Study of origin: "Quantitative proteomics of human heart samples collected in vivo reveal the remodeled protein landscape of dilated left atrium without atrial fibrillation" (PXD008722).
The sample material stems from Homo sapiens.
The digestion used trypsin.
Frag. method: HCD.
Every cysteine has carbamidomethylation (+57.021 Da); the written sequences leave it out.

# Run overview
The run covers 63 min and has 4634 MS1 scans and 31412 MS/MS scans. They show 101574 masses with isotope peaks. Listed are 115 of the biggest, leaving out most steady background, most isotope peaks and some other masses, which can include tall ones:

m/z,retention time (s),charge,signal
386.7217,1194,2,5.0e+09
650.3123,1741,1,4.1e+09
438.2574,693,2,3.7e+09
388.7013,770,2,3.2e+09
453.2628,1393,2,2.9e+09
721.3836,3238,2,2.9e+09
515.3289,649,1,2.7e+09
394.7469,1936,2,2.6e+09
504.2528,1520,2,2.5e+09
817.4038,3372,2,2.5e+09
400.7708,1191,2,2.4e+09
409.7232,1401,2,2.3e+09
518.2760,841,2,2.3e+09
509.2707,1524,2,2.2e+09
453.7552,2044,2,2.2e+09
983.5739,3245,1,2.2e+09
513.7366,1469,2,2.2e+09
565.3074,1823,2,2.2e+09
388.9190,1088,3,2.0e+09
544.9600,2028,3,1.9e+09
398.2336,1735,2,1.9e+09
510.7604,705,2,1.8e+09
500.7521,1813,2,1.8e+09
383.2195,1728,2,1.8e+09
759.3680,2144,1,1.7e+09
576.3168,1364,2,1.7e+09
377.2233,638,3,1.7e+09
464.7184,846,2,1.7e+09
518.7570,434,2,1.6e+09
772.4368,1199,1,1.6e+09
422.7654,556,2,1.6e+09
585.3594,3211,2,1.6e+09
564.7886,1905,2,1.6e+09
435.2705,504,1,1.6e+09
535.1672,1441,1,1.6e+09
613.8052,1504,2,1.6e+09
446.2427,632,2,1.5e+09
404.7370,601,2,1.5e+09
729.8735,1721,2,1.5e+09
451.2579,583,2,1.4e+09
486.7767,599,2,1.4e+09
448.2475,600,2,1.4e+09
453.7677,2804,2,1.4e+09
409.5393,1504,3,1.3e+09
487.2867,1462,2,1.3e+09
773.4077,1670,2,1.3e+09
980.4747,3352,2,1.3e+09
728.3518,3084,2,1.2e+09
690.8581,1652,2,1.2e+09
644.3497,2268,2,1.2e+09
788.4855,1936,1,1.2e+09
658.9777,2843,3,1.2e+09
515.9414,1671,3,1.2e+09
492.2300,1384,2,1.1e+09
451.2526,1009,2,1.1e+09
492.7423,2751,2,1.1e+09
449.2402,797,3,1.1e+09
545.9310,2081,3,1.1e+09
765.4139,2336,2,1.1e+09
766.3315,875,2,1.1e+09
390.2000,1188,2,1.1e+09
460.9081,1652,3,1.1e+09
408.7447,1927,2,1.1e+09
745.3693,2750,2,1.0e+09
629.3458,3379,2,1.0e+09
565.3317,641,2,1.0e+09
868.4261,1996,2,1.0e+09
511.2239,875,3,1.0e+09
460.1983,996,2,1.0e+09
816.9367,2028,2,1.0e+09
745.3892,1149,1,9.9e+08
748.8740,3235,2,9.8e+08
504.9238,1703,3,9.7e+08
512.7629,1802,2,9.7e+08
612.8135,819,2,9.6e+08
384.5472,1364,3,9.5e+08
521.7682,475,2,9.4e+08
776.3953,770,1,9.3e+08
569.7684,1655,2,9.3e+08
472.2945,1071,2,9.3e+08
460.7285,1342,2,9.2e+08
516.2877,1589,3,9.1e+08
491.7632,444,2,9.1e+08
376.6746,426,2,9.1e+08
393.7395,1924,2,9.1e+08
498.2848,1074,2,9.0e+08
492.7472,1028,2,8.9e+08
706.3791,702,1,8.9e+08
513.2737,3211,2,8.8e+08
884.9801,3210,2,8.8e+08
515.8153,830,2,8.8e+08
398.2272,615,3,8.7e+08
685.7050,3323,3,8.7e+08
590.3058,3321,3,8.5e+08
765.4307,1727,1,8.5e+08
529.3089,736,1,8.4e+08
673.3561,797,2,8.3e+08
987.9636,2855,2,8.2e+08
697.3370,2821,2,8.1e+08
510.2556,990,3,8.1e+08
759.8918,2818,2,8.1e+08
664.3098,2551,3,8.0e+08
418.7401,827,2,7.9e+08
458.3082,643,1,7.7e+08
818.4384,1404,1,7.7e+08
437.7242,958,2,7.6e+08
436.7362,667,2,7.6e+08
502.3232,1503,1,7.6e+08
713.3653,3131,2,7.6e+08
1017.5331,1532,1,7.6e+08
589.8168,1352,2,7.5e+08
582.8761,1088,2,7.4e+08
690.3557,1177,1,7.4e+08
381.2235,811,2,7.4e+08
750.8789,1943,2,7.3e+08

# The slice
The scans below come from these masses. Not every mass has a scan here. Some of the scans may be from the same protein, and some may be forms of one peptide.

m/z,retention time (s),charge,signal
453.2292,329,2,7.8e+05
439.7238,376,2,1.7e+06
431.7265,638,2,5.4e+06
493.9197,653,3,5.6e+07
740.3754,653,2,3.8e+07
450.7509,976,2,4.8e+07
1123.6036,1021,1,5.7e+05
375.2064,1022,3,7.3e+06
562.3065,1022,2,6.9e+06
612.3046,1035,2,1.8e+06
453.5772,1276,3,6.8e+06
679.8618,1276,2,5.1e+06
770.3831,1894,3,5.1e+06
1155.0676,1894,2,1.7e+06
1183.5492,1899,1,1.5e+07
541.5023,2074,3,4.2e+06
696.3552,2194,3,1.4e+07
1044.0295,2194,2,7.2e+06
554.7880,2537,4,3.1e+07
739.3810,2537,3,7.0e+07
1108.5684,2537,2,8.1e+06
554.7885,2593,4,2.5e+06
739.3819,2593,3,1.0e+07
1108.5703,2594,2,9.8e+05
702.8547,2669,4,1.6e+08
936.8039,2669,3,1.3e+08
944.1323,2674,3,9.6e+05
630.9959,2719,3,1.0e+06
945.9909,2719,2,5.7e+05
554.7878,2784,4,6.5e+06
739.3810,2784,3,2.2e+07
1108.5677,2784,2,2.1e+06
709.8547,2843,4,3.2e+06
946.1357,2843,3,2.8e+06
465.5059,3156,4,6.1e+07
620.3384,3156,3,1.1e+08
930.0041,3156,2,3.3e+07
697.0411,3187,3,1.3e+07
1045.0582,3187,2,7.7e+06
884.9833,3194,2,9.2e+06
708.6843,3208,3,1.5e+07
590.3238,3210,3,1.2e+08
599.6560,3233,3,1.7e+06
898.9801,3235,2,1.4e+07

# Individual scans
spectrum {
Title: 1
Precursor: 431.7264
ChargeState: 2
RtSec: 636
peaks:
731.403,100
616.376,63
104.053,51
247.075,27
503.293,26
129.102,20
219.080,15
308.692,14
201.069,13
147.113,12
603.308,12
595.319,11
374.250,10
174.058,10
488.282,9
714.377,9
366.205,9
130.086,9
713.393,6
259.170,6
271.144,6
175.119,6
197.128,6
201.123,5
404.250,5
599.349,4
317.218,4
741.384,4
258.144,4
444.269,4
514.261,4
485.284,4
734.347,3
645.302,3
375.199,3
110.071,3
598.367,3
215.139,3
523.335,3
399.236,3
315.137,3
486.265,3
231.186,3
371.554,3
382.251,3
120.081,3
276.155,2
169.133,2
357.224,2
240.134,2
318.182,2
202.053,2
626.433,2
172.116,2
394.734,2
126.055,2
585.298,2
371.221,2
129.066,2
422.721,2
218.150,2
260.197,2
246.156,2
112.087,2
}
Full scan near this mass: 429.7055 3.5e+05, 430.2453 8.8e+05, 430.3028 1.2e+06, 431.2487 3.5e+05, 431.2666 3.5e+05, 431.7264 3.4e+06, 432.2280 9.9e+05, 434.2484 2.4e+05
Fragment assignments: y1 at 147.113; y2 at 218.150; y3 at 374.250; y4 at 503.293; y5 at 616.376; y5++ at 308.692; y6 at 731.403; y6++ at 366.205; b2 at 247.075; b5 at 645.302; y1-H2O at 129.102; y1-NH3 at 130.086; y2-NH3 at 201.123; y3-NH3 at 357.224; y4-H2O at 485.284; y4-NH3 at 486.265; y5-H2O at 598.367; y5-NH3 at 599.349; y6-H2O at 713.393; y6-NH3 at 714.377; a2 at 219.080; p-H2O++ at 422.721; int(LER) at 399.236; int(DLER) at 514.261; M immonium at 104.053; R-NH3 immonium at 112.087
Leading candidate: MDLERAK (prob. 0.99)
From: Myosin-6 (MYH6, P13533) (or a close relative)

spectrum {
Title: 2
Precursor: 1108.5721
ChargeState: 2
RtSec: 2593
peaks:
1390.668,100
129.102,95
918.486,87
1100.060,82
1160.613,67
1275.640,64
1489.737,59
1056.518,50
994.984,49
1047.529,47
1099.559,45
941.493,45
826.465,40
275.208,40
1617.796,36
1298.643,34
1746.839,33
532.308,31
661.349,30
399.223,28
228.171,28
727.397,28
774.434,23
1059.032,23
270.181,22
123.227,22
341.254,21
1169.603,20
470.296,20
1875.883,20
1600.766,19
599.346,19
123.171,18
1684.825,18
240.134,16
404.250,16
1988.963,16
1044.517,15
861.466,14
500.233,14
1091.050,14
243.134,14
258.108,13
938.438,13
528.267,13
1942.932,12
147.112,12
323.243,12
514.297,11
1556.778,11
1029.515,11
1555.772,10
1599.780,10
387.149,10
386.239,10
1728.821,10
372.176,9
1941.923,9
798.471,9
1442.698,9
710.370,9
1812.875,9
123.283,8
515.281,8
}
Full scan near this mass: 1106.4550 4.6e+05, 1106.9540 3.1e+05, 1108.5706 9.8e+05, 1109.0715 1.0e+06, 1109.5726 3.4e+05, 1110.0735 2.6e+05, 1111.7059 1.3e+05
Fragment assignments: y1 at 147.112; y2 at 275.208; y3 at 404.250; y4 at 532.308; y5 at 661.349; y6 at 774.434; y7 at 861.466; y8 at 918.486; y9 at 1047.529; y10 at 1160.613; y11 at 1275.640; y12 at 1390.668; y13 at 1489.737; y14 at 1617.796; y15 at 1746.839; y16 at 1875.883; y16++ at 938.438; y17 at 1988.963; y17++ at 994.984; y18++ at 1059.032; b2 at 228.171; b3 at 341.254; b4 at 470.296; b6 at 727.397; b7 at 826.465; b8 at 941.493; b9 at 1056.518; b10 at 1169.603; b11 at 1298.643; b13 at 1442.698; b14 at 1555.772; b15 at 1684.825; b16 at 1812.875; b17 at 1941.923; y1-H2O at 129.102; y3-H2O at 386.239; y4-H2O at 514.297; y4-NH3 at 515.281; y9-H2O at 1029.515; y14-H2O at 1599.780; y14-NH3 at 1600.766; y15-H2O at 1728.821; b3-H2O at 323.243; b6-NH3 at 710.370; a7 at 798.471; p-H2O++ at 1099.559; p-NH3++ at 1100.060; int(LE) at 243.134; int(Q[+0.9840]Q) at 258.108; int(LEQ[+0.9840]) at 372.176; int(EQ[+0.9840]Q) at 387.149; int(LEQ[+0.9840]Q) at 500.233; b14 isotope at 1556.778; b17 isotope at 1942.932
Leading candidate: VKLEQ[+0.9840]QVDDLEGSLEQEKK (prob. 0.99)
From: Myosin-6 (MYH6, P13533) (or a close relative)

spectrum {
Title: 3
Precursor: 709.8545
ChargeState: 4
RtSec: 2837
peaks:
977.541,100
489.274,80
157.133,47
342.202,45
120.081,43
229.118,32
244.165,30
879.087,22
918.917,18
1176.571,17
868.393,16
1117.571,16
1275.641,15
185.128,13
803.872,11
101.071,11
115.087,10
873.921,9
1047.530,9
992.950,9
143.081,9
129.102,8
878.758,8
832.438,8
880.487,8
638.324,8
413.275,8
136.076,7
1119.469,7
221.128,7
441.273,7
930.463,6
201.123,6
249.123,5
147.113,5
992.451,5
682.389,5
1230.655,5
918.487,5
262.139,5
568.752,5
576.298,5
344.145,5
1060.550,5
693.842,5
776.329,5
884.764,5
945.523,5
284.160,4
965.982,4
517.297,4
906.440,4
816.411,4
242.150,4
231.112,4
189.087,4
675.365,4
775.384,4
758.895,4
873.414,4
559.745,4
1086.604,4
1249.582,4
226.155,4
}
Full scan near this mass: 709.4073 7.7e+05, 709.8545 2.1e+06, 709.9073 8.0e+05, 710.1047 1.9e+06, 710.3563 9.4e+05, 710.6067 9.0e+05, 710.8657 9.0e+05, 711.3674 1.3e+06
Fragment assignments: y1 at 147.113; y2 at 262.139; y5 at 576.298; y6 at 675.365; y8 at 918.487; y9 at 1047.530; y10 at 1176.571; y11 at 1275.641; y11++ at 638.324; y13++ at 758.895; y14++ at 816.411; y15++ at 873.921; y16++ at 930.463; y17++ at 965.982; y20+++ at 775.384; y23+++ at 884.764; b2 at 185.128; b8 at 906.440; y1-H2O at 129.102; y12-NH3++ at 693.842; a2 at 157.133; int(LDD) at 344.145; Q immonium at 101.071
Leading candidate: ALQEAHQQALDDLQVEEDKVNSLS[+27.9949]K (prob. 0.85)
From: Myosin-6 (MYH6, P13533)

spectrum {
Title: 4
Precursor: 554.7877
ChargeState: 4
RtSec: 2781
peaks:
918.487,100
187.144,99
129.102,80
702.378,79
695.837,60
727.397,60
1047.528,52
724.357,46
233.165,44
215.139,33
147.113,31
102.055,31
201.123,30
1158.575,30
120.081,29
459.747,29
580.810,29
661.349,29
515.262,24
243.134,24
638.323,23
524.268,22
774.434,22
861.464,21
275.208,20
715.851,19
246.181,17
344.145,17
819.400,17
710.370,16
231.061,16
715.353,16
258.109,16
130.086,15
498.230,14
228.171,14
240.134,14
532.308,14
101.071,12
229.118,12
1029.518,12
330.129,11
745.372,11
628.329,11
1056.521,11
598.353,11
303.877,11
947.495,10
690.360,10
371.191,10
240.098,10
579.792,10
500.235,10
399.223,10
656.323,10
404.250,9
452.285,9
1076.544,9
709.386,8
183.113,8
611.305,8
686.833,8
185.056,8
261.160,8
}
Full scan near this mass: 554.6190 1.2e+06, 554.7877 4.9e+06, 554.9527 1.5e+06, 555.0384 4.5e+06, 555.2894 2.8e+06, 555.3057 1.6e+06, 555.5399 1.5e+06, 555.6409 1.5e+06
Same neutral mass as scan 2, in a different charge state, but 3 min later. A modification may sit on another residue here, which would move the fragments between the two sites. Recurring here: scan 2's y2, y3, y4, y5, y6, y7, y8 and y9.
Fragment assignments: y1 at 147.113; y2 at 275.208; y3 at 404.250; y4 at 532.308; y5 at 661.349; y6 at 774.434; y7 at 861.464; y8 at 918.487; y8++ at 459.747; y9 at 1047.528; y9++ at 524.268; y10++ at 580.810; y11++ at 638.323; y12++ at 695.837; y13++ at 745.372; b2 at 228.171; b5 at 598.353; b6 at 727.397; b9 at 1056.521; y1-H2O at 129.102; y1-NH3 at 130.086; y9-H2O at 1029.518; y9-H2O++ at 515.262; y12-H2O++ at 686.833; b4-H2O at 452.285; b6-H2O at 709.386; b6-NH3 at 710.370; int(SL-H2O) at 183.113; int(SL) at 201.123; int(LE-CO) at 215.139; int(Q[+0.9840]V) at 229.118; int(DD) at 231.061; int(EQ-H2O) at 240.098; int(LE) at 243.134; int(EQ) at 258.109; int(VDD) at 330.129; int(Q[+0.9840]VD) at 344.145; int(LEQ) at 371.191; int(LEQQ[+0.9840]) at 500.235; Q immonium at 101.071; E immonium at 102.055
Leading candidate: VKLEQQ[+0.9840]VDDLEGSLEQEKK (prob. 0.95); or VKLEQ[+0.9840]QVDDLEGSLEQEKK (prob. 0.05)
Same sequence; the site is what is uncertain.
From: Myosin-6 (MYH6, P13533) (or a close relative)

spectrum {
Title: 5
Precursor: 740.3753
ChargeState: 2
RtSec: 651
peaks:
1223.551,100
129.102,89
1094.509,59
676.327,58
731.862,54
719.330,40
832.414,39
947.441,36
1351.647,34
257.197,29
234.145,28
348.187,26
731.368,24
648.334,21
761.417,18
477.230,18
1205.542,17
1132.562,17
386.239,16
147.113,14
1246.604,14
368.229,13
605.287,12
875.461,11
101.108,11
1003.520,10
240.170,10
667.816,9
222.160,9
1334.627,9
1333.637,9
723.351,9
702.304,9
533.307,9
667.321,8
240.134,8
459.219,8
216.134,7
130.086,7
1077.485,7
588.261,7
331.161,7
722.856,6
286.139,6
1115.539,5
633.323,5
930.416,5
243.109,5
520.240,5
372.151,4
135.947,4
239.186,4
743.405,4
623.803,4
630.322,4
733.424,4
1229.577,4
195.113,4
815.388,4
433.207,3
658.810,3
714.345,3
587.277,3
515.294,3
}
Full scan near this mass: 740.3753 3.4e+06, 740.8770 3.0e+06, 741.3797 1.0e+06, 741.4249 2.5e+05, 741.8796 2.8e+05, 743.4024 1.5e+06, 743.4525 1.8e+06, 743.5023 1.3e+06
Fragment assignments: y1 at 147.113; y2 at 234.145; y3 at 348.187; y4 at 477.230; y5 at 605.287; y6 at 719.330; y7 at 832.414; y8 at 947.441; y9 at 1094.509; y10 at 1223.551; y11 at 1351.647; y11++ at 676.327; b2 at 257.197; b3 at 386.239; b4 at 533.307; b5 at 648.334; b6 at 761.417; b7 at 875.461; b8 at 1003.520; b9 at 1132.562; b10 at 1246.604; b10++ at 623.803; b11 at 1333.637; b11++ at 667.321; y1-H2O at 129.102; y1-NH3 at 130.086; y2-H2O at 216.134; y3-NH3 at 331.161; y4-H2O at 459.219; y5-H2O at 587.277; y5-NH3 at 588.261; y6-NH3 at 702.304; y7-NH3 at 815.388; y8-NH3 at 930.416; y9-NH3 at 1077.485; y10-H2O at 1205.542; y11-NH3 at 1334.627; y11-NH3++ at 667.816; b2-H2O at 239.186; b2-NH3 at 240.170; b3-H2O at 368.229; b4-H2O at 515.294; b5-H2O at 630.322; b6-H2O at 743.405; b9-NH3 at 1115.539; b10-NH3 at 1229.577; b11-NH3++ at 658.810; a1 at 101.108; a6 at 733.424; p-H2O++ at 731.368; p-NH3++ at 731.862; int(NQ) at 243.109; int(NQQ[+0.9840]) at 372.151; int(KEFD) at 520.240
Leading candidate: KKEFDINQQ[+0.9840]NSK (prob. 0.99)
From: Myosin-6 (MYH6, P13533)

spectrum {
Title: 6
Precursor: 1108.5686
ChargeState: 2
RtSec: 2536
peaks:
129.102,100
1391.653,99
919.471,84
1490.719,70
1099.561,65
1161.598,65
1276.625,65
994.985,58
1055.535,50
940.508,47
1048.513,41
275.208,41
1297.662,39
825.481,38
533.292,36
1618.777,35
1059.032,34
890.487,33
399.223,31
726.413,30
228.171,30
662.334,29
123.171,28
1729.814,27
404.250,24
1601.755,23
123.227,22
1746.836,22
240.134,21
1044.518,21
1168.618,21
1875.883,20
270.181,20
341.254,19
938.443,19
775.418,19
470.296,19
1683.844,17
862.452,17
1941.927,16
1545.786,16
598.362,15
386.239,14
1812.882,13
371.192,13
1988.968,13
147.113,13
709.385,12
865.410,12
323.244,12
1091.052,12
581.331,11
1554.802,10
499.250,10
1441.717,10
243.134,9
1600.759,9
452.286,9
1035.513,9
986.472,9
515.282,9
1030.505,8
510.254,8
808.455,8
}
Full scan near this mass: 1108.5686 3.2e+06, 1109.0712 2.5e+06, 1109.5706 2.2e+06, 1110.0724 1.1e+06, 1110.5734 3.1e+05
Same neutral mass as scan 4, in a different charge state, but 4 min earlier. A modification may sit on another residue here, which would move the fragments between the two sites. Recurring here: that scan's b2, y1, y2 and y3.
Fragment assignments: y1 at 147.113; y2 at 275.208; y3 at 404.250; y4 at 533.292; y5 at 662.334; y6 at 775.418; y7 at 862.452; y8 at 919.471; y9 at 1048.513; y10 at 1161.598; y11 at 1276.625; y12 at 1391.653; y13 at 1490.719; y14 at 1618.777; y15 at 1746.836; y16 at 1875.883; y16++ at 938.443; y17 at 1988.968; y17++ at 994.985; y18++ at 1059.032; b2 at 228.171; b3 at 341.254; b4 at 470.296; b6 at 726.413; b7 at 825.481; b8 at 940.508; b9 at 1055.535; b10 at 1168.618; b11 at 1297.662; b13 at 1441.717; b14 at 1554.802; b15 at 1683.844; b16 at 1812.882; b17 at 1941.927; b18++ at 1035.513; y1-H2O at 129.102; y3-H2O at 386.239; y4-H2O at 515.282; y9-H2O at 1030.505; y14-H2O at 1600.759; y14-NH3 at 1601.755; y15-NH3 at 1729.814; y15-NH3++ at 865.410; y17-NH3++ at 986.472; b3-H2O at 323.244; b4-H2O at 452.286; b5-NH3 at 581.331; b6-NH3 at 709.385; b7-NH3 at 808.455; p-H2O++ at 1099.561; int(LE) at 243.134; int(LEQ) at 371.192; int(LEQQ) at 499.250
Leading candidate: VKLEQQVDDLEGSLEQ[+0.9840]EKK (prob. 0.99)
From: Myosin-6 (MYH6, P13533) (or a close relative)

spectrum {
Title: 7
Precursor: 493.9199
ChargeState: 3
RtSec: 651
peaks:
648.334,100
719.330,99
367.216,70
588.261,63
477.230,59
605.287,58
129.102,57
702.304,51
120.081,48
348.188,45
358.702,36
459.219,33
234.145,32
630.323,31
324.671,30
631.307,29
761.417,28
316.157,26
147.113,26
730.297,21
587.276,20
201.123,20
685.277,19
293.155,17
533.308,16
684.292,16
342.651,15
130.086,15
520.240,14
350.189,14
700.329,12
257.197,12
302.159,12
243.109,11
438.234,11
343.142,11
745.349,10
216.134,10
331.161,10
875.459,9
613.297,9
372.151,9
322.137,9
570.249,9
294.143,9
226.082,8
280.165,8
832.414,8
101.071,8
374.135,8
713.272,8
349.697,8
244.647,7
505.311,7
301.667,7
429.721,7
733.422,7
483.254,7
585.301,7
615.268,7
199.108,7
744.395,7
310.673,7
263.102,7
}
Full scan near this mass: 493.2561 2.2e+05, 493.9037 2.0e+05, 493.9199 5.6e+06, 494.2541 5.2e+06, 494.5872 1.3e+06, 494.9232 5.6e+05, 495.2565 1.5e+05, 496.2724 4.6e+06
The same neutral mass as scan 5, at another charge and at about the same time. The peaks in common include that scan's b7, y1, y2, y3, y4, y5, y6 and y7.
Fragment assignments: y1 at 147.113; y2 at 234.145; y3 at 348.188; y4 at 477.230; y5 at 605.287; y6 at 719.330; y7 at 832.414; b2 at 257.197; b2++ at 129.102; b4 at 533.308; b5 at 648.334; b5++ at 324.671; b6 at 761.417; b7 at 875.459; b7++ at 438.234; y1-NH3 at 130.086; y2-H2O at 216.134; y3-NH3 at 331.161; y4-H2O at 459.219; y5-H2O at 587.276; y5-NH3 at 588.261; y5-H2O++ at 294.143; y6-NH3 at 702.304; b5-H2O at 630.323; b5-NH3 at 631.307; b5-NH3++ at 316.157; b6-NH3 at 744.395; b7-NH3++ at 429.721; a4 at 505.311; a6 at 733.422; int(NQ) at 243.109; int(FD) at 263.102; int(NQQ[+0.9840]) at 372.151; int(KEFD) at 520.240; Q immonium at 101.071; F immonium at 120.081
Leading candidate: KKEFDINQQ[+0.9840]NSK (prob. 0.95)
From: Myosin-6 (MYH6, P13533)

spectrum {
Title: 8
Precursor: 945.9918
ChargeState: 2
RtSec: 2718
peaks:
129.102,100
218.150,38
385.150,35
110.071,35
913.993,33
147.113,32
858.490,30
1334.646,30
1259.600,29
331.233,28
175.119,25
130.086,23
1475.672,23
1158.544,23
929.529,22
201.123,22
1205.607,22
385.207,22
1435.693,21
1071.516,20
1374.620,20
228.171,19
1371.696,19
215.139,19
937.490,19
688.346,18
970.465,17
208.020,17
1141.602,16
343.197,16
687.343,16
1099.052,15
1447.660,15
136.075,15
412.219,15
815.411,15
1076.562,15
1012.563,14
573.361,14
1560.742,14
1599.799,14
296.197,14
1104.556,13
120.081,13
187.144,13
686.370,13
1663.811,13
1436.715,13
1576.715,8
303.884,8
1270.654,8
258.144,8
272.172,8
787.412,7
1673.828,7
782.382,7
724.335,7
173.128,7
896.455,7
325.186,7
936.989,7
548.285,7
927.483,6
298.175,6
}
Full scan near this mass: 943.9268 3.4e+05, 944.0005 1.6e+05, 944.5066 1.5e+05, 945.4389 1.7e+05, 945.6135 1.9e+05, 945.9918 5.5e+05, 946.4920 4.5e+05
Fragment assignments: y1 at 147.113; y2 at 218.150; y3 at 331.233; y5 at 573.361; y8 at 858.490; y9 at 929.529; y10 at 1076.562; y11 at 1205.607; y12 at 1334.646; y13 at 1435.693; y15 at 1663.811; y16++ at 896.455; b2 at 228.171; b3 at 343.197; b6 at 686.370; b7 at 815.411; b13 at 1447.660; b13++ at 724.335; b14 at 1560.742; b15 at 1673.828; y1-H2O at 129.102; y1-NH3 at 130.086; y2-NH3 at 201.123; y10-CH4SO at 1012.563; y11-CH4SO at 1141.602; y12-CH4SO at 1270.654; y13-CH4SO at 1371.696; y15-CH4SO at 1599.799; b3-H2O at 325.186; p-CH4SO++ at 913.993; p-H2O++ at 936.989
Leading candidate: VKN[+0.9840]LTEEM[+15.9949]AGLDEIIAK (prob. 0.99)
From: Myosin-6 (MYH6, P13533) (or a close relative)

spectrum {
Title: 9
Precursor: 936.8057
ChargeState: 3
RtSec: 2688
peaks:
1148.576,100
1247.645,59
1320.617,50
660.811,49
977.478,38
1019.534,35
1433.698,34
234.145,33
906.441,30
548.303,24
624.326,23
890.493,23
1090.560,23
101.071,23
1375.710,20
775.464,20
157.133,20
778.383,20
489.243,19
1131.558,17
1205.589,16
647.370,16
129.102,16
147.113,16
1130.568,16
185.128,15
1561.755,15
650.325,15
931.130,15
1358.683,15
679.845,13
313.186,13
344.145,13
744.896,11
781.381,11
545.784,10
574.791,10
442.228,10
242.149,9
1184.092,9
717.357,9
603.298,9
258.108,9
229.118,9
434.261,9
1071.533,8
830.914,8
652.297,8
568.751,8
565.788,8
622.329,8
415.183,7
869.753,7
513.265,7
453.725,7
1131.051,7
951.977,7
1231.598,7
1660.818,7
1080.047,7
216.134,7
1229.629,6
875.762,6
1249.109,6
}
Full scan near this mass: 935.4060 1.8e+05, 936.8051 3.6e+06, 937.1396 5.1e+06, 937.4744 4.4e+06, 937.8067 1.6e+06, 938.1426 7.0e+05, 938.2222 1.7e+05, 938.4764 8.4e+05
Against scan 3, the neutral mass is about 27.99 Da lighter. Recurring here: that scan's b2, b8 and y1. Shifted by that mass: that scan's y2 to 234.145, y5 to 548.303, y6 to 647.370, y8 to 890.493, y9 to 1019.534.
Fragment assignments: y1 at 147.113; y2 at 234.145; y4 at 434.261; y5 at 548.303; y6 at 647.370; y7 at 775.464; y8 at 890.493; y9 at 1019.534; y10 at 1148.576; y10++ at 574.791; y11 at 1247.645; y11++ at 624.326; y12 at 1375.710; y13++ at 744.896; y17++ at 951.977; y19++ at 1080.047; y21++ at 1184.092; b2 at 185.128; b3 at 313.186; b4 at 442.228; b5 at 513.265; b6 at 650.325; b7 at 778.383; b8 at 906.441; b8++ at 453.725; b9 at 977.478; b9++ at 489.243; b10 at 1090.560; b10++ at 545.784; b11 at 1205.589; b11++ at 603.298; b12 at 1320.617; b12++ at 660.811; b13 at 1433.698; b13++ at 717.357; b14 at 1561.755; b14++ at 781.381; b15 at 1660.818; b15++ at 830.914; b20++ at 1131.051; b22++ at 1231.598; y1-H2O at 129.102; y2-H2O at 216.134; y10-H2O at 1130.568; y10-NH3 at 1131.558; y10-H2O++ at 565.788; y11-H2O at 1229.629; y12-NH3 at 1358.683; y12-NH3++ at 679.845; y19-NH3++ at 1071.533; b12-NH3++ at 652.297; a2 at 157.133; a6 at 622.329; p-NH3+++ at 931.130; int(LD) at 229.118; int(LQ) at 242.149; int(QE) at 258.108; int(LDD) at 344.145; int(ALDD) at 415.183; Q immonium at 101.071
Leading candidate: ALQEAHQQALDDLQVEEDKVNSLSK (prob. 0.99)
From: Myosin-6 (MYH6, P13533)

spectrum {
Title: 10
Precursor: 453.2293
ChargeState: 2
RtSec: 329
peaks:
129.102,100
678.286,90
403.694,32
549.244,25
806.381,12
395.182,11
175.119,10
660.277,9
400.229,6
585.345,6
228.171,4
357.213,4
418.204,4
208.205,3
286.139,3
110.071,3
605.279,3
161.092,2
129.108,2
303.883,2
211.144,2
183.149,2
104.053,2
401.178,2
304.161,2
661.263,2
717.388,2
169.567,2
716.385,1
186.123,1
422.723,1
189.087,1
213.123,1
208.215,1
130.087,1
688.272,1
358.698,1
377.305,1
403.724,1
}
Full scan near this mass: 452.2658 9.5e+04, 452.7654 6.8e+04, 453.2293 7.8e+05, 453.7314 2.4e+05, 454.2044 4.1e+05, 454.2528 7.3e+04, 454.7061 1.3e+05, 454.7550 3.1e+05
Fragment assignments: y1 at 175.119; y2 at 304.161; y3 at 418.204; y4 at 549.244; y5 at 678.286; y6 at 806.381; y6++ at 403.694; b2 at 228.171; b3 at 357.213; y3-NH3 at 401.178; y5-H2O at 660.277; y5-NH3 at 661.263; y6-NH3++ at 395.182; b2-NH3 at 211.144; M immonium at 104.053
Leading candidate: VKEMNER (prob. 0.99)
From: Myosin-6 (MYH6, P13533) (or a close relative)

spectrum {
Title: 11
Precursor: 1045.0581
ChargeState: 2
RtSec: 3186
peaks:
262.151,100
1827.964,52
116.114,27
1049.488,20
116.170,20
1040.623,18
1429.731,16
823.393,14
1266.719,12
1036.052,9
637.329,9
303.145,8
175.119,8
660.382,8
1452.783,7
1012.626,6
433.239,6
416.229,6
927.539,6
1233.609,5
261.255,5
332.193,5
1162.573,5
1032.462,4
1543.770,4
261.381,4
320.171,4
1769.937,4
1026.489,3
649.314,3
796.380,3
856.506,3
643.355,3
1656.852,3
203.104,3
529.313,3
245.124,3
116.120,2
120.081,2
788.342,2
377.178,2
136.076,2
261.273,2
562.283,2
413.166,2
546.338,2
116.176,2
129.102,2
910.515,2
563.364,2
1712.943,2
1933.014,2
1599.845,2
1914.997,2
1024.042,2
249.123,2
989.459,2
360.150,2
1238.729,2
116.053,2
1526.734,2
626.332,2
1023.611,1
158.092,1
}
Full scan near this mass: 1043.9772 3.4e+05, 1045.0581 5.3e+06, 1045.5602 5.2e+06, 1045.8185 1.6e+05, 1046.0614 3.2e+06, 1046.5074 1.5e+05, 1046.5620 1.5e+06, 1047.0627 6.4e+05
Fragment assignments: y1 at 175.119; y2 at 262.151; y3 at 377.178; y5 at 637.329; y7 at 823.393; y9 at 1049.488; y10 at 1162.573; y11 at 1233.609; y13 at 1429.731; y14 at 1543.770; y15 at 1656.852; y16 at 1769.937; b2 at 320.171; b4 at 546.338; b5 at 660.382; b7 at 856.506; b8 at 927.539; b9 at 1040.623; b11 at 1266.719; b13 at 1452.783; b14 at 1599.845; b15 at 1712.943; b16 at 1827.964; b17 at 1914.997; y1-NH3 at 158.092; y2-NH3 at 245.124; y3-NH3 at 360.150; y9-NH3 at 1032.462; y14-NH3 at 1526.734; b2-NH3 at 303.145; b3-NH3 at 416.229; b4-NH3 at 529.313; b5-NH3 at 643.355; b8-NH3 at 910.515; a9 at 1012.626; a11 at 1238.729; p-H2O++ at 1036.052; int(PEGQ[+0.9840]) at 413.166; F immonium at 120.081; Y immonium at 136.076
Leading candidate: YRILNPVAIPEGQ[+0.9840]FIDSR (prob. 0.98)
From: Myosin-6 (MYH6, P13533)

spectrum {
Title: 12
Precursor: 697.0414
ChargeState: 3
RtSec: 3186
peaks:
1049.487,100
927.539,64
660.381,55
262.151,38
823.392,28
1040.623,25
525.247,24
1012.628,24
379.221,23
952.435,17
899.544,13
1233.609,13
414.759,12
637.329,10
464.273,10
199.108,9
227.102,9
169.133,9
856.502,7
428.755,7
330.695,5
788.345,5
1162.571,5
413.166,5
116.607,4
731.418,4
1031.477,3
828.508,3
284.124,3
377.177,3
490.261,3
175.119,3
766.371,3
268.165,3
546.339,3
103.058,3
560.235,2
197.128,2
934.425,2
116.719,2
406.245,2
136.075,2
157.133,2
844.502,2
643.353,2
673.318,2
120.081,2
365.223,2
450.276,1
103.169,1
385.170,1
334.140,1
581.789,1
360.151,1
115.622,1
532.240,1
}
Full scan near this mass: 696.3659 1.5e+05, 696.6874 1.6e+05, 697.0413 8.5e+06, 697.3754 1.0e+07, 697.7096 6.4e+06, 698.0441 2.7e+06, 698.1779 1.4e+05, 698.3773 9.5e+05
Same neutral mass as scan 11, in a different charge state and at about the same time. Recurring here: scan 11's y1, y2, y3, y5, y7, y9, y10 and y11.
Fragment assignments: y1 at 175.119; y2 at 262.151; y3 at 377.177; y4 at 490.261; y5 at 637.329; y6 at 766.371; y7 at 823.392; y8 at 952.435; y9 at 1049.487; y9++ at 525.247; y10 at 1162.571; y10++ at 581.789; y11 at 1233.609; b4 at 546.339; b5 at 660.381; b5++ at 330.695; b6++ at 379.221; b7 at 856.502; b7++ at 428.755; b8 at 927.539; b8++ at 464.273; b9 at 1040.623; y3-NH3 at 360.151; y8-H2O at 934.425; y9-H2O at 1031.477; b5-NH3 at 643.353; a7 at 828.508; a8 at 899.544; a9 at 1012.628; int(PV-CO) at 169.133; int(PV) at 197.128; int(PE-CO) at 199.108; int(PE) at 227.102; int(PVA) at 268.165; int(PEG) at 284.124; int(GQ[+0.9840]F) at 334.140; int(PEGQ[+0.9840]) at 413.166; int(PEGQ[+0.9840]F) at 560.235; int(PEGQ[+0.9840]FI) at 673.318; F immonium at 120.081; Y immonium at 136.075
Leading candidate: YRILNPVAIPEGQ[+0.9840]FIDSR (prob. 0.99)
From: Myosin-6 (MYH6, P13533)

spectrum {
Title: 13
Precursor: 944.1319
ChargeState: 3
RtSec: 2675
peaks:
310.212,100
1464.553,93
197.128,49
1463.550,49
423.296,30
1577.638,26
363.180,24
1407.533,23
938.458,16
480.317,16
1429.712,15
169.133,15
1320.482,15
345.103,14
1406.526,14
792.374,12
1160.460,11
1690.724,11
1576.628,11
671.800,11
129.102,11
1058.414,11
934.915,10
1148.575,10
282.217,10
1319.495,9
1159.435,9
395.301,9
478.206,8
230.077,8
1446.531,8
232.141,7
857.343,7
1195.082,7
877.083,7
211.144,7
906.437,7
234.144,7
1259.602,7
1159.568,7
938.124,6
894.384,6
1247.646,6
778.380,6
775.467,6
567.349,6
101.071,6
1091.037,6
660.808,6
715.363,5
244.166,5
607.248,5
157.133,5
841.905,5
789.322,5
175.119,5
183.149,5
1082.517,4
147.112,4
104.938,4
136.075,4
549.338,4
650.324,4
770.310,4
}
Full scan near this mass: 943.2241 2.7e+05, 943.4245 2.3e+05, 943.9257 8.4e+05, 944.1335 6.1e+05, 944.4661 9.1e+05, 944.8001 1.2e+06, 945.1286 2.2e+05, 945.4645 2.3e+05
Relative to scan 9, the neutral mass is about 21.98 Da heavier. The peaks in common include that scan's b6, b7, b8, y1, y2, y7, y10 and y11. Moved by the same mass, divided by the ion's charge: scan 9's b12++ to 671.800, b14++ to 792.374, b15++ to 841.905, y19++ to 1091.037, y21++ to 1195.082.
Fragment assignments: y1 at 147.112; y2 at 234.144; y7 at 775.467; y10 at 1148.575; y11 at 1247.646; y19++ at 1091.037; y20++ at 1159.568; y21++ at 1195.082; y22++ at 1259.602; b6 at 650.324; b7 at 778.380; b8 at 906.437; b12++ at 671.800; b14++ at 792.374; b15++ at 841.905; y1-H2O at 129.102; y19-NH3++ at 1082.517; a2 at 157.133; p-H2O+++ at 938.124; p-NH3+++ at 938.458; Q immonium at 101.071
Leading candidate: ALQEAHQQALDDLQVEEDKVNSLSK + a sodium ion in place of a proton (+21.982 Da) (site open) (prob. 0.90)
From: Myosin-6 (MYH6, P13533)

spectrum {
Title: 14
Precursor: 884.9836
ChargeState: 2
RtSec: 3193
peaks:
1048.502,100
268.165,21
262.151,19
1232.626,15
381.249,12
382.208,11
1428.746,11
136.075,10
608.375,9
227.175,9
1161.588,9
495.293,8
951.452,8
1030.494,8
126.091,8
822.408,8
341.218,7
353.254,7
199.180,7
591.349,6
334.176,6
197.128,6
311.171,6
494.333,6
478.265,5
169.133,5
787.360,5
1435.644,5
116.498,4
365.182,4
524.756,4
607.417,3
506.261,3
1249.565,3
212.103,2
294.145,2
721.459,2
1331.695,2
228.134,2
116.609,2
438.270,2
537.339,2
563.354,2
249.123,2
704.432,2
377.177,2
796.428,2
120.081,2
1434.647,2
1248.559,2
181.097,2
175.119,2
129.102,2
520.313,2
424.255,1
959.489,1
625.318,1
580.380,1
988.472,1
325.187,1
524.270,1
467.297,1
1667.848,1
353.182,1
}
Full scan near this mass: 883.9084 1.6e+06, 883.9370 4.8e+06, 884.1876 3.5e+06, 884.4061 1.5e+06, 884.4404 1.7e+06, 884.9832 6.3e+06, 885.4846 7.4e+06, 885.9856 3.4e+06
Compared with scan 11, this peptide measures about 320.15 Da lighter. The peaks in common include that scan's y1, y2 and y3.
Fragment assignments: y1 at 175.119; y2 at 262.151; y3 at 377.177; y7 at 822.408; y8 at 951.452; y9 at 1048.502; y9++ at 524.756; y10 at 1161.588; y11 at 1232.626; y12 at 1331.695; y13 at 1428.746; b2 at 227.175; b3 at 341.218; b4 at 438.270; b5 at 537.339; b6 at 608.375; b7 at 721.459; y9-H2O at 1030.494; b5-NH3 at 520.313; b6-NH3 at 591.349; b7-NH3 at 704.432; a2 at 199.180; a6 at 580.380; int(PV-CO) at 169.133; int(PV) at 197.128; int(NP) at 212.103; int(LN) at 228.134; int(PVA) at 268.165; int(NPV) at 311.171; int(LNP) at 325.187; int(PVAI) at 381.249; int(NPVA) at 382.208; int(LNPV) at 424.255; F immonium at 120.081
Leading candidate: ILNPVAIPEGQFIDSR (prob. 0.99)
From: Myosin-6 (MYH6, P13533)

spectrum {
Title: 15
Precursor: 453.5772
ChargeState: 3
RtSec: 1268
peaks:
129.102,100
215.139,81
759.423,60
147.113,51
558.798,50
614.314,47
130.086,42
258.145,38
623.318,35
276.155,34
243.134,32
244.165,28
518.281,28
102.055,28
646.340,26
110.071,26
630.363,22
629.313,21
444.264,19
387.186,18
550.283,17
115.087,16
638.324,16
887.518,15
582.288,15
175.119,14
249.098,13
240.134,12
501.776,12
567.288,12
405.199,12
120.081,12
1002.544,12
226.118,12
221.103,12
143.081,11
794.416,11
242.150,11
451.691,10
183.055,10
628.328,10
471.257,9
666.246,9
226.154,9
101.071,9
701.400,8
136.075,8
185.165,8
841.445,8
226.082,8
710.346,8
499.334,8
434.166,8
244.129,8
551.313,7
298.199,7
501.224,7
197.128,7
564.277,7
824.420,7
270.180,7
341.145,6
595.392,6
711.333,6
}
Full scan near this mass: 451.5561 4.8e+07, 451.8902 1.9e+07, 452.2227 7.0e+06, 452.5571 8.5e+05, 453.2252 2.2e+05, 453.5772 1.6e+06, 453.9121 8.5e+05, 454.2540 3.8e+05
Fragment assignments: y1 at 147.113; y2 at 276.155; y3 at 405.199; y4 at 518.281; y5 at 646.340; y6 at 759.423; y7 at 887.518; y7++ at 444.264; y8 at 1002.544; y8++ at 501.776; y9++ at 558.798; y10++ at 623.318; b2 at 243.134; b7 at 841.445; y1-H2O at 129.102; y1-NH3 at 130.086; y2-H2O at 258.145; y3-H2O at 387.186; y5-H2O at 628.328; y5-NH3 at 629.313; y9-NH3++ at 550.283; y10-H2O++ at 614.314; b5-H2O at 582.288; b7-NH3 at 824.420; a2 at 215.139; int(LQ) at 242.150; int(DK) at 244.129; int(NDKL) at 471.257; Q immonium at 101.071; E immonium at 102.055
Leading candidate: LENDKLQLEEK (prob. 0.99)
From: Myosin-6 (MYH6, P13533)

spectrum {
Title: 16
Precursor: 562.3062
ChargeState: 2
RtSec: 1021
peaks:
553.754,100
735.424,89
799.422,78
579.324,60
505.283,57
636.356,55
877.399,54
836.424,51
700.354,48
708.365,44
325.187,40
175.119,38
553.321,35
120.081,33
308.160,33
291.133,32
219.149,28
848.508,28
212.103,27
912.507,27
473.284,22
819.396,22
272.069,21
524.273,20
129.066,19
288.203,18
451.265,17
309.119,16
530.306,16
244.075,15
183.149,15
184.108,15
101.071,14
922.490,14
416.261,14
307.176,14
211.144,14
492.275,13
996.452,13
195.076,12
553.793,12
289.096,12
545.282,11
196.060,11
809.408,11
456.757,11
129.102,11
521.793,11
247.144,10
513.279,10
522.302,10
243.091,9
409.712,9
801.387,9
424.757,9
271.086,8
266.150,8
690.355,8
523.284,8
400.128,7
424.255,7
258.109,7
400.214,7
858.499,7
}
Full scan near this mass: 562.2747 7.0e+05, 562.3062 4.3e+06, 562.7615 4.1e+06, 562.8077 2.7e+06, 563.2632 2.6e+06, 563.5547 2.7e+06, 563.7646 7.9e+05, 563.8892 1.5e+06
Fragment assignments: y1 at 175.119; y2 at 288.203; y3 at 416.261; y4 at 553.321; y5 at 700.354; y6 at 799.422; y6++ at 400.214; y7 at 912.507; y7++ at 456.757; y8++ at 505.283; b2 at 212.103; b3 at 325.187; b4 at 424.255; y5-CH4SO at 636.356; y6-CH4SO at 735.424; y7-CH4SO at 848.508; y7-CH4SO++ at 424.757; y8-CH4SO++ at 473.284; b2-NH3 at 195.076; b3-H2O at 307.176; b3-NH3 at 308.160; a2 at 184.108; p-CH4SO++ at 530.306; p-NH3++ at 553.793; Q immonium at 101.071
Leading candidate: NPLVM[+15.9949]HQLR (prob. 0.99)
From: Myosin-6 (MYH6, P13533) (or a close relative)

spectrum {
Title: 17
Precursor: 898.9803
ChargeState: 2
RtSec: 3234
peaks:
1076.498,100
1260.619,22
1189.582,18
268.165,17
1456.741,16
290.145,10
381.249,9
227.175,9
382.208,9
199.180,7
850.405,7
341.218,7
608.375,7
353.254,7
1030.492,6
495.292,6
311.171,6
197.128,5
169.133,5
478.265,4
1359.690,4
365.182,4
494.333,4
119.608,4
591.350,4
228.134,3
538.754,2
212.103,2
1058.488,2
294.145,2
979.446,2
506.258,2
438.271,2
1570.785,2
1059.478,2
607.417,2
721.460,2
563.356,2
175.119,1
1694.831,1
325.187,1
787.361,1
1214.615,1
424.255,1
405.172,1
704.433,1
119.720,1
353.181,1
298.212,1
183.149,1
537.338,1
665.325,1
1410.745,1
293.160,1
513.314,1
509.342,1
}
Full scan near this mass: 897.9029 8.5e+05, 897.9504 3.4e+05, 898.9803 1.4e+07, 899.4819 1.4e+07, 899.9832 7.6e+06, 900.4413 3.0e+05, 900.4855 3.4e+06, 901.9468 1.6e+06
Compared with scan 14, the neutral mass is about 27.99 Da heavier. Recurring here: scan 14's b2, b3, b4, b5, b6, b7 and y1. Moved by the same mass: scan 14's y2 to 290.145, y3 to 405.172, y7 to 850.405, y8 to 979.446, y9 to 1076.498.
Fragment assignments: y1 at 175.119; y2 at 290.145; y3 at 405.172; y5 at 665.325; y7 at 850.405; y8 at 979.446; y9 at 1076.498; y9++ at 538.754; y10 at 1189.582; y11 at 1260.619; y12 at 1359.690; y13 at 1456.741; y14 at 1570.785; b2 at 227.175; b3 at 341.218; b4 at 438.271; b5 at 537.338; b6 at 608.375; b7 at 721.460; y9-H2O at 1058.488; y9-NH3 at 1059.478; b6-NH3 at 591.350; b7-NH3 at 704.433; a2 at 199.180; a5 at 509.342; int(PV-CO) at 169.133; int(PV) at 197.128; int(NP) at 212.103; int(LN) at 228.134; int(PVA) at 268.165; int(NPV) at 311.171; int(LNP) at 325.187; int(PVAI) at 381.249; int(NPVA) at 382.208; int(LNPV) at 424.255
Leading candidate: ILNPVAIPEGQFIDS[+27.9949]R (prob. 0.90)
From: Myosin-6 (MYH6, P13533)

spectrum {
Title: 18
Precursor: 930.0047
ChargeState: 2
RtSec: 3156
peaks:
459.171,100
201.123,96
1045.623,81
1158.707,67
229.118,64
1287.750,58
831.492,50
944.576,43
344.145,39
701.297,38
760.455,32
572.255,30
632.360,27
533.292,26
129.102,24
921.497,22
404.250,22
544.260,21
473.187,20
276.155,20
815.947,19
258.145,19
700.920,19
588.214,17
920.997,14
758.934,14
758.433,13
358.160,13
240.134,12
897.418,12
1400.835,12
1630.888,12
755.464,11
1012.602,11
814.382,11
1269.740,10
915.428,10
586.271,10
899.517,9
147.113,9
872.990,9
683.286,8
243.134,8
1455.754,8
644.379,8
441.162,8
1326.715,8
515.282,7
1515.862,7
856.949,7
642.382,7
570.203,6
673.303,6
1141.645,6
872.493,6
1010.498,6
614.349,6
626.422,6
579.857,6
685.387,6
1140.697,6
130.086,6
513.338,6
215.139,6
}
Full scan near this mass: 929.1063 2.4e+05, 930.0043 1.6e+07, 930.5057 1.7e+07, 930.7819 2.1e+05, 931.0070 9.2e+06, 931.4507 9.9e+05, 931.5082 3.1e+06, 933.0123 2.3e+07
Fragment assignments: y1 at 147.113; y2 at 276.155; y3 at 404.250; y4 at 533.292; y5 at 632.360; y6 at 760.455; y7 at 831.492; y8 at 944.576; y9 at 1045.623; y10 at 1158.707; y10++ at 579.857; y11 at 1287.750; y11++ at 644.379; y12 at 1400.835; y12++ at 700.920; y13 at 1515.862; y13++ at 758.433; y14 at 1630.888; y14++ at 815.947; y15++ at 872.493; b2 at 229.118; b3 at 344.145; b4 at 459.171; b5 at 572.255; b6 at 701.297; b7 at 814.382; b8 at 915.428; b12 at 1326.715; b13 at 1455.754; b15++ at 856.949; y1-H2O at 129.102; y1-NH3 at 130.086; y2-H2O at 258.145; y4-H2O at 515.282; y5-H2O at 614.349; y10-H2O at 1140.697; y11-H2O at 1269.740; b4-H2O at 441.162; b6-H2O at 683.286; b8-H2O at 897.418; b9-H2O at 1010.498; a2 at 201.123; a5 at 544.260; a6 at 673.303; p-H2O++ at 920.997; p-NH3++ at 921.497; int(LT) at 215.139; int(LE) at 243.134; int(DLE) at 358.160; int(DDLE) at 473.187; y13++ isotope at 758.934; y15++ isotope at 872.990
Leading candidate: DIDDLELTLAKVEKEK (prob. 0.99)
From: Myosin-6 (MYH6, P13533) (or a close relative)

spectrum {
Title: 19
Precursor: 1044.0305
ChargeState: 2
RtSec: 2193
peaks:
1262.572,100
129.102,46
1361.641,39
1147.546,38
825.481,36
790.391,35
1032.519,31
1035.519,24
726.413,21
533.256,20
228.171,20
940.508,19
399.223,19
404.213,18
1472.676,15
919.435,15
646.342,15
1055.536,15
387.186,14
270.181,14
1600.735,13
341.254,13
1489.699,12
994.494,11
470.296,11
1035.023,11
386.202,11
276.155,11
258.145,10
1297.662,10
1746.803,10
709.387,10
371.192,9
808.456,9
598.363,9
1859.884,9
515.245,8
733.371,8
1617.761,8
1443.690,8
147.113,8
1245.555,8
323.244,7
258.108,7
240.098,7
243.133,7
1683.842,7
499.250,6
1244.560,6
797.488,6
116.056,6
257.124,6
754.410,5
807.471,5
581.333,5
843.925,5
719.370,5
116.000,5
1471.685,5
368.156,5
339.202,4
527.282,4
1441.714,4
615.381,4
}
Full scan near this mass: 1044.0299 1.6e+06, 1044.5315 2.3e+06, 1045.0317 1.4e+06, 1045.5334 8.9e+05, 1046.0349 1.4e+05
Relative to scan 6, the neutral mass is about 129.08 Da lighter. Recurring here: scan 6's b6, b7, b8, b9, b11, b13, b15 and y1. Moved by the same mass: scan 6's y4 to 404.213 (y3 here), y5 to 533.256 (y4 here), y6 to 646.342 (y5 here), y7 to 733.371 (y6 here), y8 to 790.391 (y7 here).
Fragment assignments: y1 at 147.113; y2 at 276.155; y3 at 404.213; y4 at 533.256; y5 at 646.342; y6 at 733.371; y7 at 790.391; y8 at 919.435; y9 at 1032.519; y10 at 1147.546; y11 at 1262.572; y12 at 1361.641; y13 at 1489.699; y14 at 1617.761; y15 at 1746.803; y16 at 1859.884; y17++ at 994.494; b2 at 228.171; b3 at 341.254; b4 at 470.296; b6 at 726.413; b7 at 825.481; b8 at 940.508; b9 at 1055.536; b11 at 1297.662; b13 at 1441.714; b15 at 1683.842; y1-H2O at 129.102; y2-H2O at 258.145; y3-H2O at 386.202; y3-NH3 at 387.186; y4-H2O at 515.245; y11-H2O at 1244.560; y11-NH3 at 1245.555; y13-H2O at 1471.685; y13-NH3 at 1472.676; y14-NH3 at 1600.735; b3-H2O at 323.244; b5-NH3 at 581.333; b6-NH3 at 709.387; b7-H2O at 807.471; b7-NH3 at 808.456; a7 at 797.488; p-H2O++ at 1035.023; p-NH3++ at 1035.519; int(EQ-H2O) at 240.098; int(LE) at 243.133; int(QQ) at 257.124; int(EQ) at 258.108; int(LEQ) at 371.192; int(LEQQ) at 499.250
Leading candidate: VKLEQQVDDLEGSLEQEK (prob. 0.99)
From: Myosin-6 (MYH6, P13533) (or a close relative)

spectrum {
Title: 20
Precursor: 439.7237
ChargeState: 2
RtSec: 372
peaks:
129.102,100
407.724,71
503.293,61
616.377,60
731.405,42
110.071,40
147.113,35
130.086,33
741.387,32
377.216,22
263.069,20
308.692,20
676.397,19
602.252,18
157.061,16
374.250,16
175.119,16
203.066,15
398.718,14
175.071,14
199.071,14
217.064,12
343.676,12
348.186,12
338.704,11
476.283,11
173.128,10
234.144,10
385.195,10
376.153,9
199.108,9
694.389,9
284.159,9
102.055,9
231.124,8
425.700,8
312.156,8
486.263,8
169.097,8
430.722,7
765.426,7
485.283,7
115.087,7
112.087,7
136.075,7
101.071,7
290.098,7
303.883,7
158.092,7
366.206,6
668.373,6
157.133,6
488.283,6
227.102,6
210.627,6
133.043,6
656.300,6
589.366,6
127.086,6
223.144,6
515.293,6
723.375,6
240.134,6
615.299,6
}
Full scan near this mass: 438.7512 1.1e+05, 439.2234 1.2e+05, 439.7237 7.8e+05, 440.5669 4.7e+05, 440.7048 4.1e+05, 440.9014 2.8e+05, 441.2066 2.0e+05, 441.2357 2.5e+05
Compared with scan 1, this peptide measures about 15.99 Da heavier. The peaks in common include that scan's y1, y3, y4, y5, y5++, y6 and y6++. Shifted by that mass: that scan's b2 to 263.069.
Fragment assignments: y1 at 147.113; y3 at 374.250; y4 at 503.293; y5 at 616.377; y5++ at 308.692; y6 at 731.405; y6++ at 366.206; b2 at 263.069; b3 at 376.153; y1-H2O at 129.102; y1-NH3 at 130.086; y4-H2O at 485.283; y4-NH3 at 486.263; b2-CH4SO at 199.071; b3-CH4SO at 312.156; p-CH4SO++ at 407.724; p-H2O++ at 430.722; E immonium at 102.055; R-NH3 immonium at 112.087
Leading candidate: M[+15.9949]DLERAK (prob. 0.99)
From: Myosin-6 (MYH6, P13533) (or a close relative)

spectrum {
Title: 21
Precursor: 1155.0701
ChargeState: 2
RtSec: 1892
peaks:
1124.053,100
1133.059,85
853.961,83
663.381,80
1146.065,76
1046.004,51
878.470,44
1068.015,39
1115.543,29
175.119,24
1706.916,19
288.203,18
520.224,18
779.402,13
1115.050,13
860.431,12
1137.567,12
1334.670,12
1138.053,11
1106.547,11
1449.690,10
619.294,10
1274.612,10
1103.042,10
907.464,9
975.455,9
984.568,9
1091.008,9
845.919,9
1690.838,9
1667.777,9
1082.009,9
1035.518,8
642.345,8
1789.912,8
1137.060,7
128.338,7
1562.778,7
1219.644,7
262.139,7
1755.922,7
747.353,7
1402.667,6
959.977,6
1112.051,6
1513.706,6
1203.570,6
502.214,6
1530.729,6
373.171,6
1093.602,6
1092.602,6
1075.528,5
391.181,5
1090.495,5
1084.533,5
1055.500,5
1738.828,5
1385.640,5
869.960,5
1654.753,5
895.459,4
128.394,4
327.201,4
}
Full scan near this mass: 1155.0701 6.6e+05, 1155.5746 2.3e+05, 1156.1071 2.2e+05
Fragment assignments: y2 at 262.139; y3 at 391.181; y4 at 520.224; y5 at 619.294; y6 at 747.353; y7 at 860.431; y8 at 975.455; y9 at 1090.495; y10 at 1203.570; y11 at 1274.612; y12 at 1402.667; y13 at 1530.729; y14 at 1667.777; y15 at 1738.828; y18++ at 1055.500; y19++ at 1091.008; b6 at 642.345; b7 at 779.402; b8 at 907.464; b9 at 1035.518; b10 at 1106.547; b11 at 1219.644; b12 at 1334.670; b13 at 1449.690; b14 at 1562.778; b15 at 1690.838; b15++ at 845.919; b16 at 1789.912; b16++ at 895.459; b17++ at 959.977; b19++ at 1082.009; y3-H2O at 373.171; y4-H2O at 502.214; y12-NH3 at 1385.640; y13-NH3 at 1513.706; p-H2O++ at 1146.065
Leading candidate: KALQ[+0.9840]EAHQQALDDLQVEEDK (prob. 0.95)
From: Myosin-6 (MYH6, P13533)

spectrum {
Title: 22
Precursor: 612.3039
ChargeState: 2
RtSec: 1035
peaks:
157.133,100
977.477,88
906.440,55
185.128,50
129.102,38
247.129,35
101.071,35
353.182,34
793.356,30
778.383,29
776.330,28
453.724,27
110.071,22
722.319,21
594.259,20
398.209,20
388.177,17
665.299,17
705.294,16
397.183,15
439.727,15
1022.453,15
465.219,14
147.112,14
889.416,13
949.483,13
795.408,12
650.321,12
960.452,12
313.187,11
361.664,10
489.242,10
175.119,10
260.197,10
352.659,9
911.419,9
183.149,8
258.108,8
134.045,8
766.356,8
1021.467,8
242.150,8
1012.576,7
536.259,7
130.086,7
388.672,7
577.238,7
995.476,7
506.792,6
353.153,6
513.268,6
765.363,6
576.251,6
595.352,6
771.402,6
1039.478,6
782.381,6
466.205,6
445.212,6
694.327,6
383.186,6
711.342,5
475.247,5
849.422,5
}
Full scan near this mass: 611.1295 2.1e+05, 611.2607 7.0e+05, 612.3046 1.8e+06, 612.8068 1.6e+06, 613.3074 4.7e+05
Relative to scan 9, the neutral mass is about 1584.80 Da lighter. Recurring here: that scan's b3, b5, b6, b7, b8, b8++, b9 and b9++.
Fragment assignments: y1 at 134.045; y2 at 247.129; y6 at 711.342; y7 at 782.381; y8 at 911.419; y9 at 1039.478; b2 at 185.128; b3 at 313.187; b5 at 513.268; b6 at 650.321; b7 at 778.383; b8 at 906.440; b8++ at 453.724; b9 at 977.477; b9++ at 489.242; y9-H2O at 1021.467; y9-NH3 at 1022.453; b8-NH3 at 889.416; b8-NH3++ at 445.212; b9-NH3 at 960.452; a2 at 157.133; a9 at 949.483; int(LQ) at 242.150; int(QE) at 258.108; int(AHQQ) at 465.219; int(QEAH) at 466.205; Q immonium at 101.071; H immonium at 110.071
Leading candidate: ALQEAHQQALD (prob. 0.99)
From: Myosin-6 (MYH6, P13533) (or a close relative)

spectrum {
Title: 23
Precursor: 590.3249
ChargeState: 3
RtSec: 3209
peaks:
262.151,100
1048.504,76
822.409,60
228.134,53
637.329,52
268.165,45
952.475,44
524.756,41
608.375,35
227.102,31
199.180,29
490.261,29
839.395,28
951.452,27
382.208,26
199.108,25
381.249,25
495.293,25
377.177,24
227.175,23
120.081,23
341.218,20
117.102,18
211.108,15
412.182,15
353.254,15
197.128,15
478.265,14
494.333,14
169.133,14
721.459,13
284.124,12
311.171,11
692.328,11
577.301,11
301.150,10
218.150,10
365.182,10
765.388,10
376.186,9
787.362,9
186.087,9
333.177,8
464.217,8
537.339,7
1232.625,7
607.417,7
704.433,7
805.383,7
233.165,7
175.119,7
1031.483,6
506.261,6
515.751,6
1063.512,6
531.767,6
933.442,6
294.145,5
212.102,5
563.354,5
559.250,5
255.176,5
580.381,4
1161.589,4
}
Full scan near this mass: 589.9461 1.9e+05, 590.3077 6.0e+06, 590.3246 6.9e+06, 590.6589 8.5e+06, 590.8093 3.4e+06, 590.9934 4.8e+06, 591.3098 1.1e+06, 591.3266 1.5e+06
The same neutral mass as scan 14, in a different charge state and at about the same time. The peaks in common include scan 14's y2, y3, y7, y8, y9, y9++, y10 and y11.
Fragment assignments: y1 at 175.119; y2 at 262.151; y3 at 377.177; y4 at 490.261; y5 at 637.329; y6 at 765.388; y7 at 822.409; y8 at 951.452; y9 at 1048.504; y9++ at 524.756; y10 at 1161.589; y11 at 1232.625; b2 at 227.175; b3 at 341.218; b5 at 537.339; b6 at 608.375; b7 at 721.459; y7-NH3 at 805.383; y8-H2O at 933.442; y9-NH3 at 1031.483; y9-H2O++ at 515.751; b7-NH3 at 704.433; a2 at 199.180; a6 at 580.381; int(PV-CO) at 169.133; int(GQ) at 186.087; int(PV) at 197.128; int(PE-CO) at 199.108; int(NP) at 212.102; int(PE) at 227.102; int(LN) at 228.134; int(PVA) at 268.165; int(PEG) at 284.124; int(NPV) at 311.171; int(FID) at 376.186; int(PVAI) at 381.249; int(NPVA) at 382.208; int(PEGQ) at 412.182; int(PEGQF) at 559.250; F immonium at 120.081
Leading candidate: ILNPVAIPEGQFIDSR (prob. 0.99)
From: Myosin-6 (MYH6, P13533)

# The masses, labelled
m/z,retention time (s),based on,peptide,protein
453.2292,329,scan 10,VKEMNER,MYH6 (or a close relative)
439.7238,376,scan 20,M[+15.9949]DLERAK,MYH6 (or a close relative)
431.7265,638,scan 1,MDLERAK,MYH6 (or a close relative)
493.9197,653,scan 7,KKEFDINQQ[+0.9840]NSK,MYH6
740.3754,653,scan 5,KKEFDINQQ[+0.9840]NSK,MYH6
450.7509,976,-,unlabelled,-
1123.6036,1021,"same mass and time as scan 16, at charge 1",NPLVM[+15.9949]HQLR,MYH6 (or a close relative)
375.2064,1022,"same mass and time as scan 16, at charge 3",NPLVM[+15.9949]HQLR,MYH6 (or a close relative)
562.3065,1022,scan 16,NPLVM[+15.9949]HQLR,MYH6 (or a close relative)
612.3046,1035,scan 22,ALQEAHQQALD,MYH6 (or a close relative)
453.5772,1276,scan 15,LENDKLQLEEK,MYH6
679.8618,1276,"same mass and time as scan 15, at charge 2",LENDKLQLEEK,MYH6
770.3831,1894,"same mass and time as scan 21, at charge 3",KALQ[+0.9840]EAHQQALDDLQVEEDK,MYH6
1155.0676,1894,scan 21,KALQ[+0.9840]EAHQQALDDLQVEEDK,MYH6
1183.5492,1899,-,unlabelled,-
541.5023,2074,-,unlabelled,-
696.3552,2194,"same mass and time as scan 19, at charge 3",VKLEQQVDDLEGSLEQEK,MYH6 (or a close relative)
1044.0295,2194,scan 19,VKLEQQVDDLEGSLEQEK,MYH6 (or a close relative)
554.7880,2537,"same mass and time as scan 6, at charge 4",VKLEQQVDDLEGSLEQ[+0.9840]EKK,MYH6 (or a close relative)
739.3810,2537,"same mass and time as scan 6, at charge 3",VKLEQQVDDLEGSLEQ[+0.9840]EKK,MYH6 (or a close relative)
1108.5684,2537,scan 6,VKLEQQVDDLEGSLEQ[+0.9840]EKK,MYH6 (or a close relative)
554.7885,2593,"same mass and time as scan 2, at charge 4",VKLEQ[+0.9840]QVDDLEGSLEQEKK,MYH6 (or a close relative)
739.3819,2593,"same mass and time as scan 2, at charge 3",VKLEQ[+0.9840]QVDDLEGSLEQEKK,MYH6 (or a close relative)
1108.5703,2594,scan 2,VKLEQ[+0.9840]QVDDLEGSLEQEKK,MYH6 (or a close relative)
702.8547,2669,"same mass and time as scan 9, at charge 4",ALQEAHQQALDDLQVEEDKVNSLSK,MYH6
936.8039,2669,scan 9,ALQEAHQQALDDLQVEEDKVNSLSK,MYH6
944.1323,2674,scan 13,ALQEAHQQALDDLQVEEDKVNSLSK with a sodium ion in place of a proton (+21.982 Da) (unlocalised),MYH6
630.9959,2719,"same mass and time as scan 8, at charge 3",VKN[+0.9840]LTEEM[+15.9949]AGLDEIIAK,MYH6 (or a close relative)
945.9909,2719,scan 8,VKN[+0.9840]LTEEM[+15.9949]AGLDEIIAK,MYH6 (or a close relative)
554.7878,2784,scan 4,VKLEQQ[+0.9840]VDDLEGSLEQEKK (site uncertain),MYH6 (or a close relative)
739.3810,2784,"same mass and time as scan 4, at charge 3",VKLEQQ[+0.9840]VDDLEGSLEQEKK (site uncertain),MYH6 (or a close relative)
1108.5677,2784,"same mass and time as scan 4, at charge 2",VKLEQQ[+0.9840]VDDLEGSLEQEKK (site uncertain),MYH6 (or a close relative)
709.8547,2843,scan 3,ALQEAHQQALDDLQVEEDKVNSLS[+27.9949]K,MYH6
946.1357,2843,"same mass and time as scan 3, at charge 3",ALQEAHQQALDDLQVEEDKVNSLS[+27.9949]K,MYH6
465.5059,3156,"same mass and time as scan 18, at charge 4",DIDDLELTLAKVEKEK,MYH6 (or a close relative)
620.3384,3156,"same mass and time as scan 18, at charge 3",DIDDLELTLAKVEKEK,MYH6 (or a close relative)
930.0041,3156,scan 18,DIDDLELTLAKVEKEK,MYH6 (or a close relative)
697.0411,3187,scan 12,YRILNPVAIPEGQ[+0.9840]FIDSR,MYH6
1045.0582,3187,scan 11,YRILNPVAIPEGQ[+0.9840]FIDSR,MYH6
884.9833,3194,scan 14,ILNPVAIPEGQFIDSR,MYH6
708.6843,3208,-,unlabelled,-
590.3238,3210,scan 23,ILNPVAIPEGQFIDSR,MYH6
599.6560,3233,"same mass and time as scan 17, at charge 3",ILNPVAIPEGQFIDS[+27.9949]R,MYH6
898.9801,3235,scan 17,ILNPVAIPEGQFIDS[+27.9949]R,MYH6

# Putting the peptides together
- Scans 1, 2, 3, 4, 5, 6, 7, 8, 9, 10, 11, 12, 13, 14, 15, 16, 17, 18, 19, 20, 21, 22 and 23: 14 peptides of Myosin-6 (MYH6, P13533). These scans cover residues 688-696, 724-741, 921-927, 955-970, 977-993, 999-1024, 1027-1045, 1048-1054, 1071-1081 and 1084-1095 of its 1939 residues. 8 of the peptides could also come from a close relative.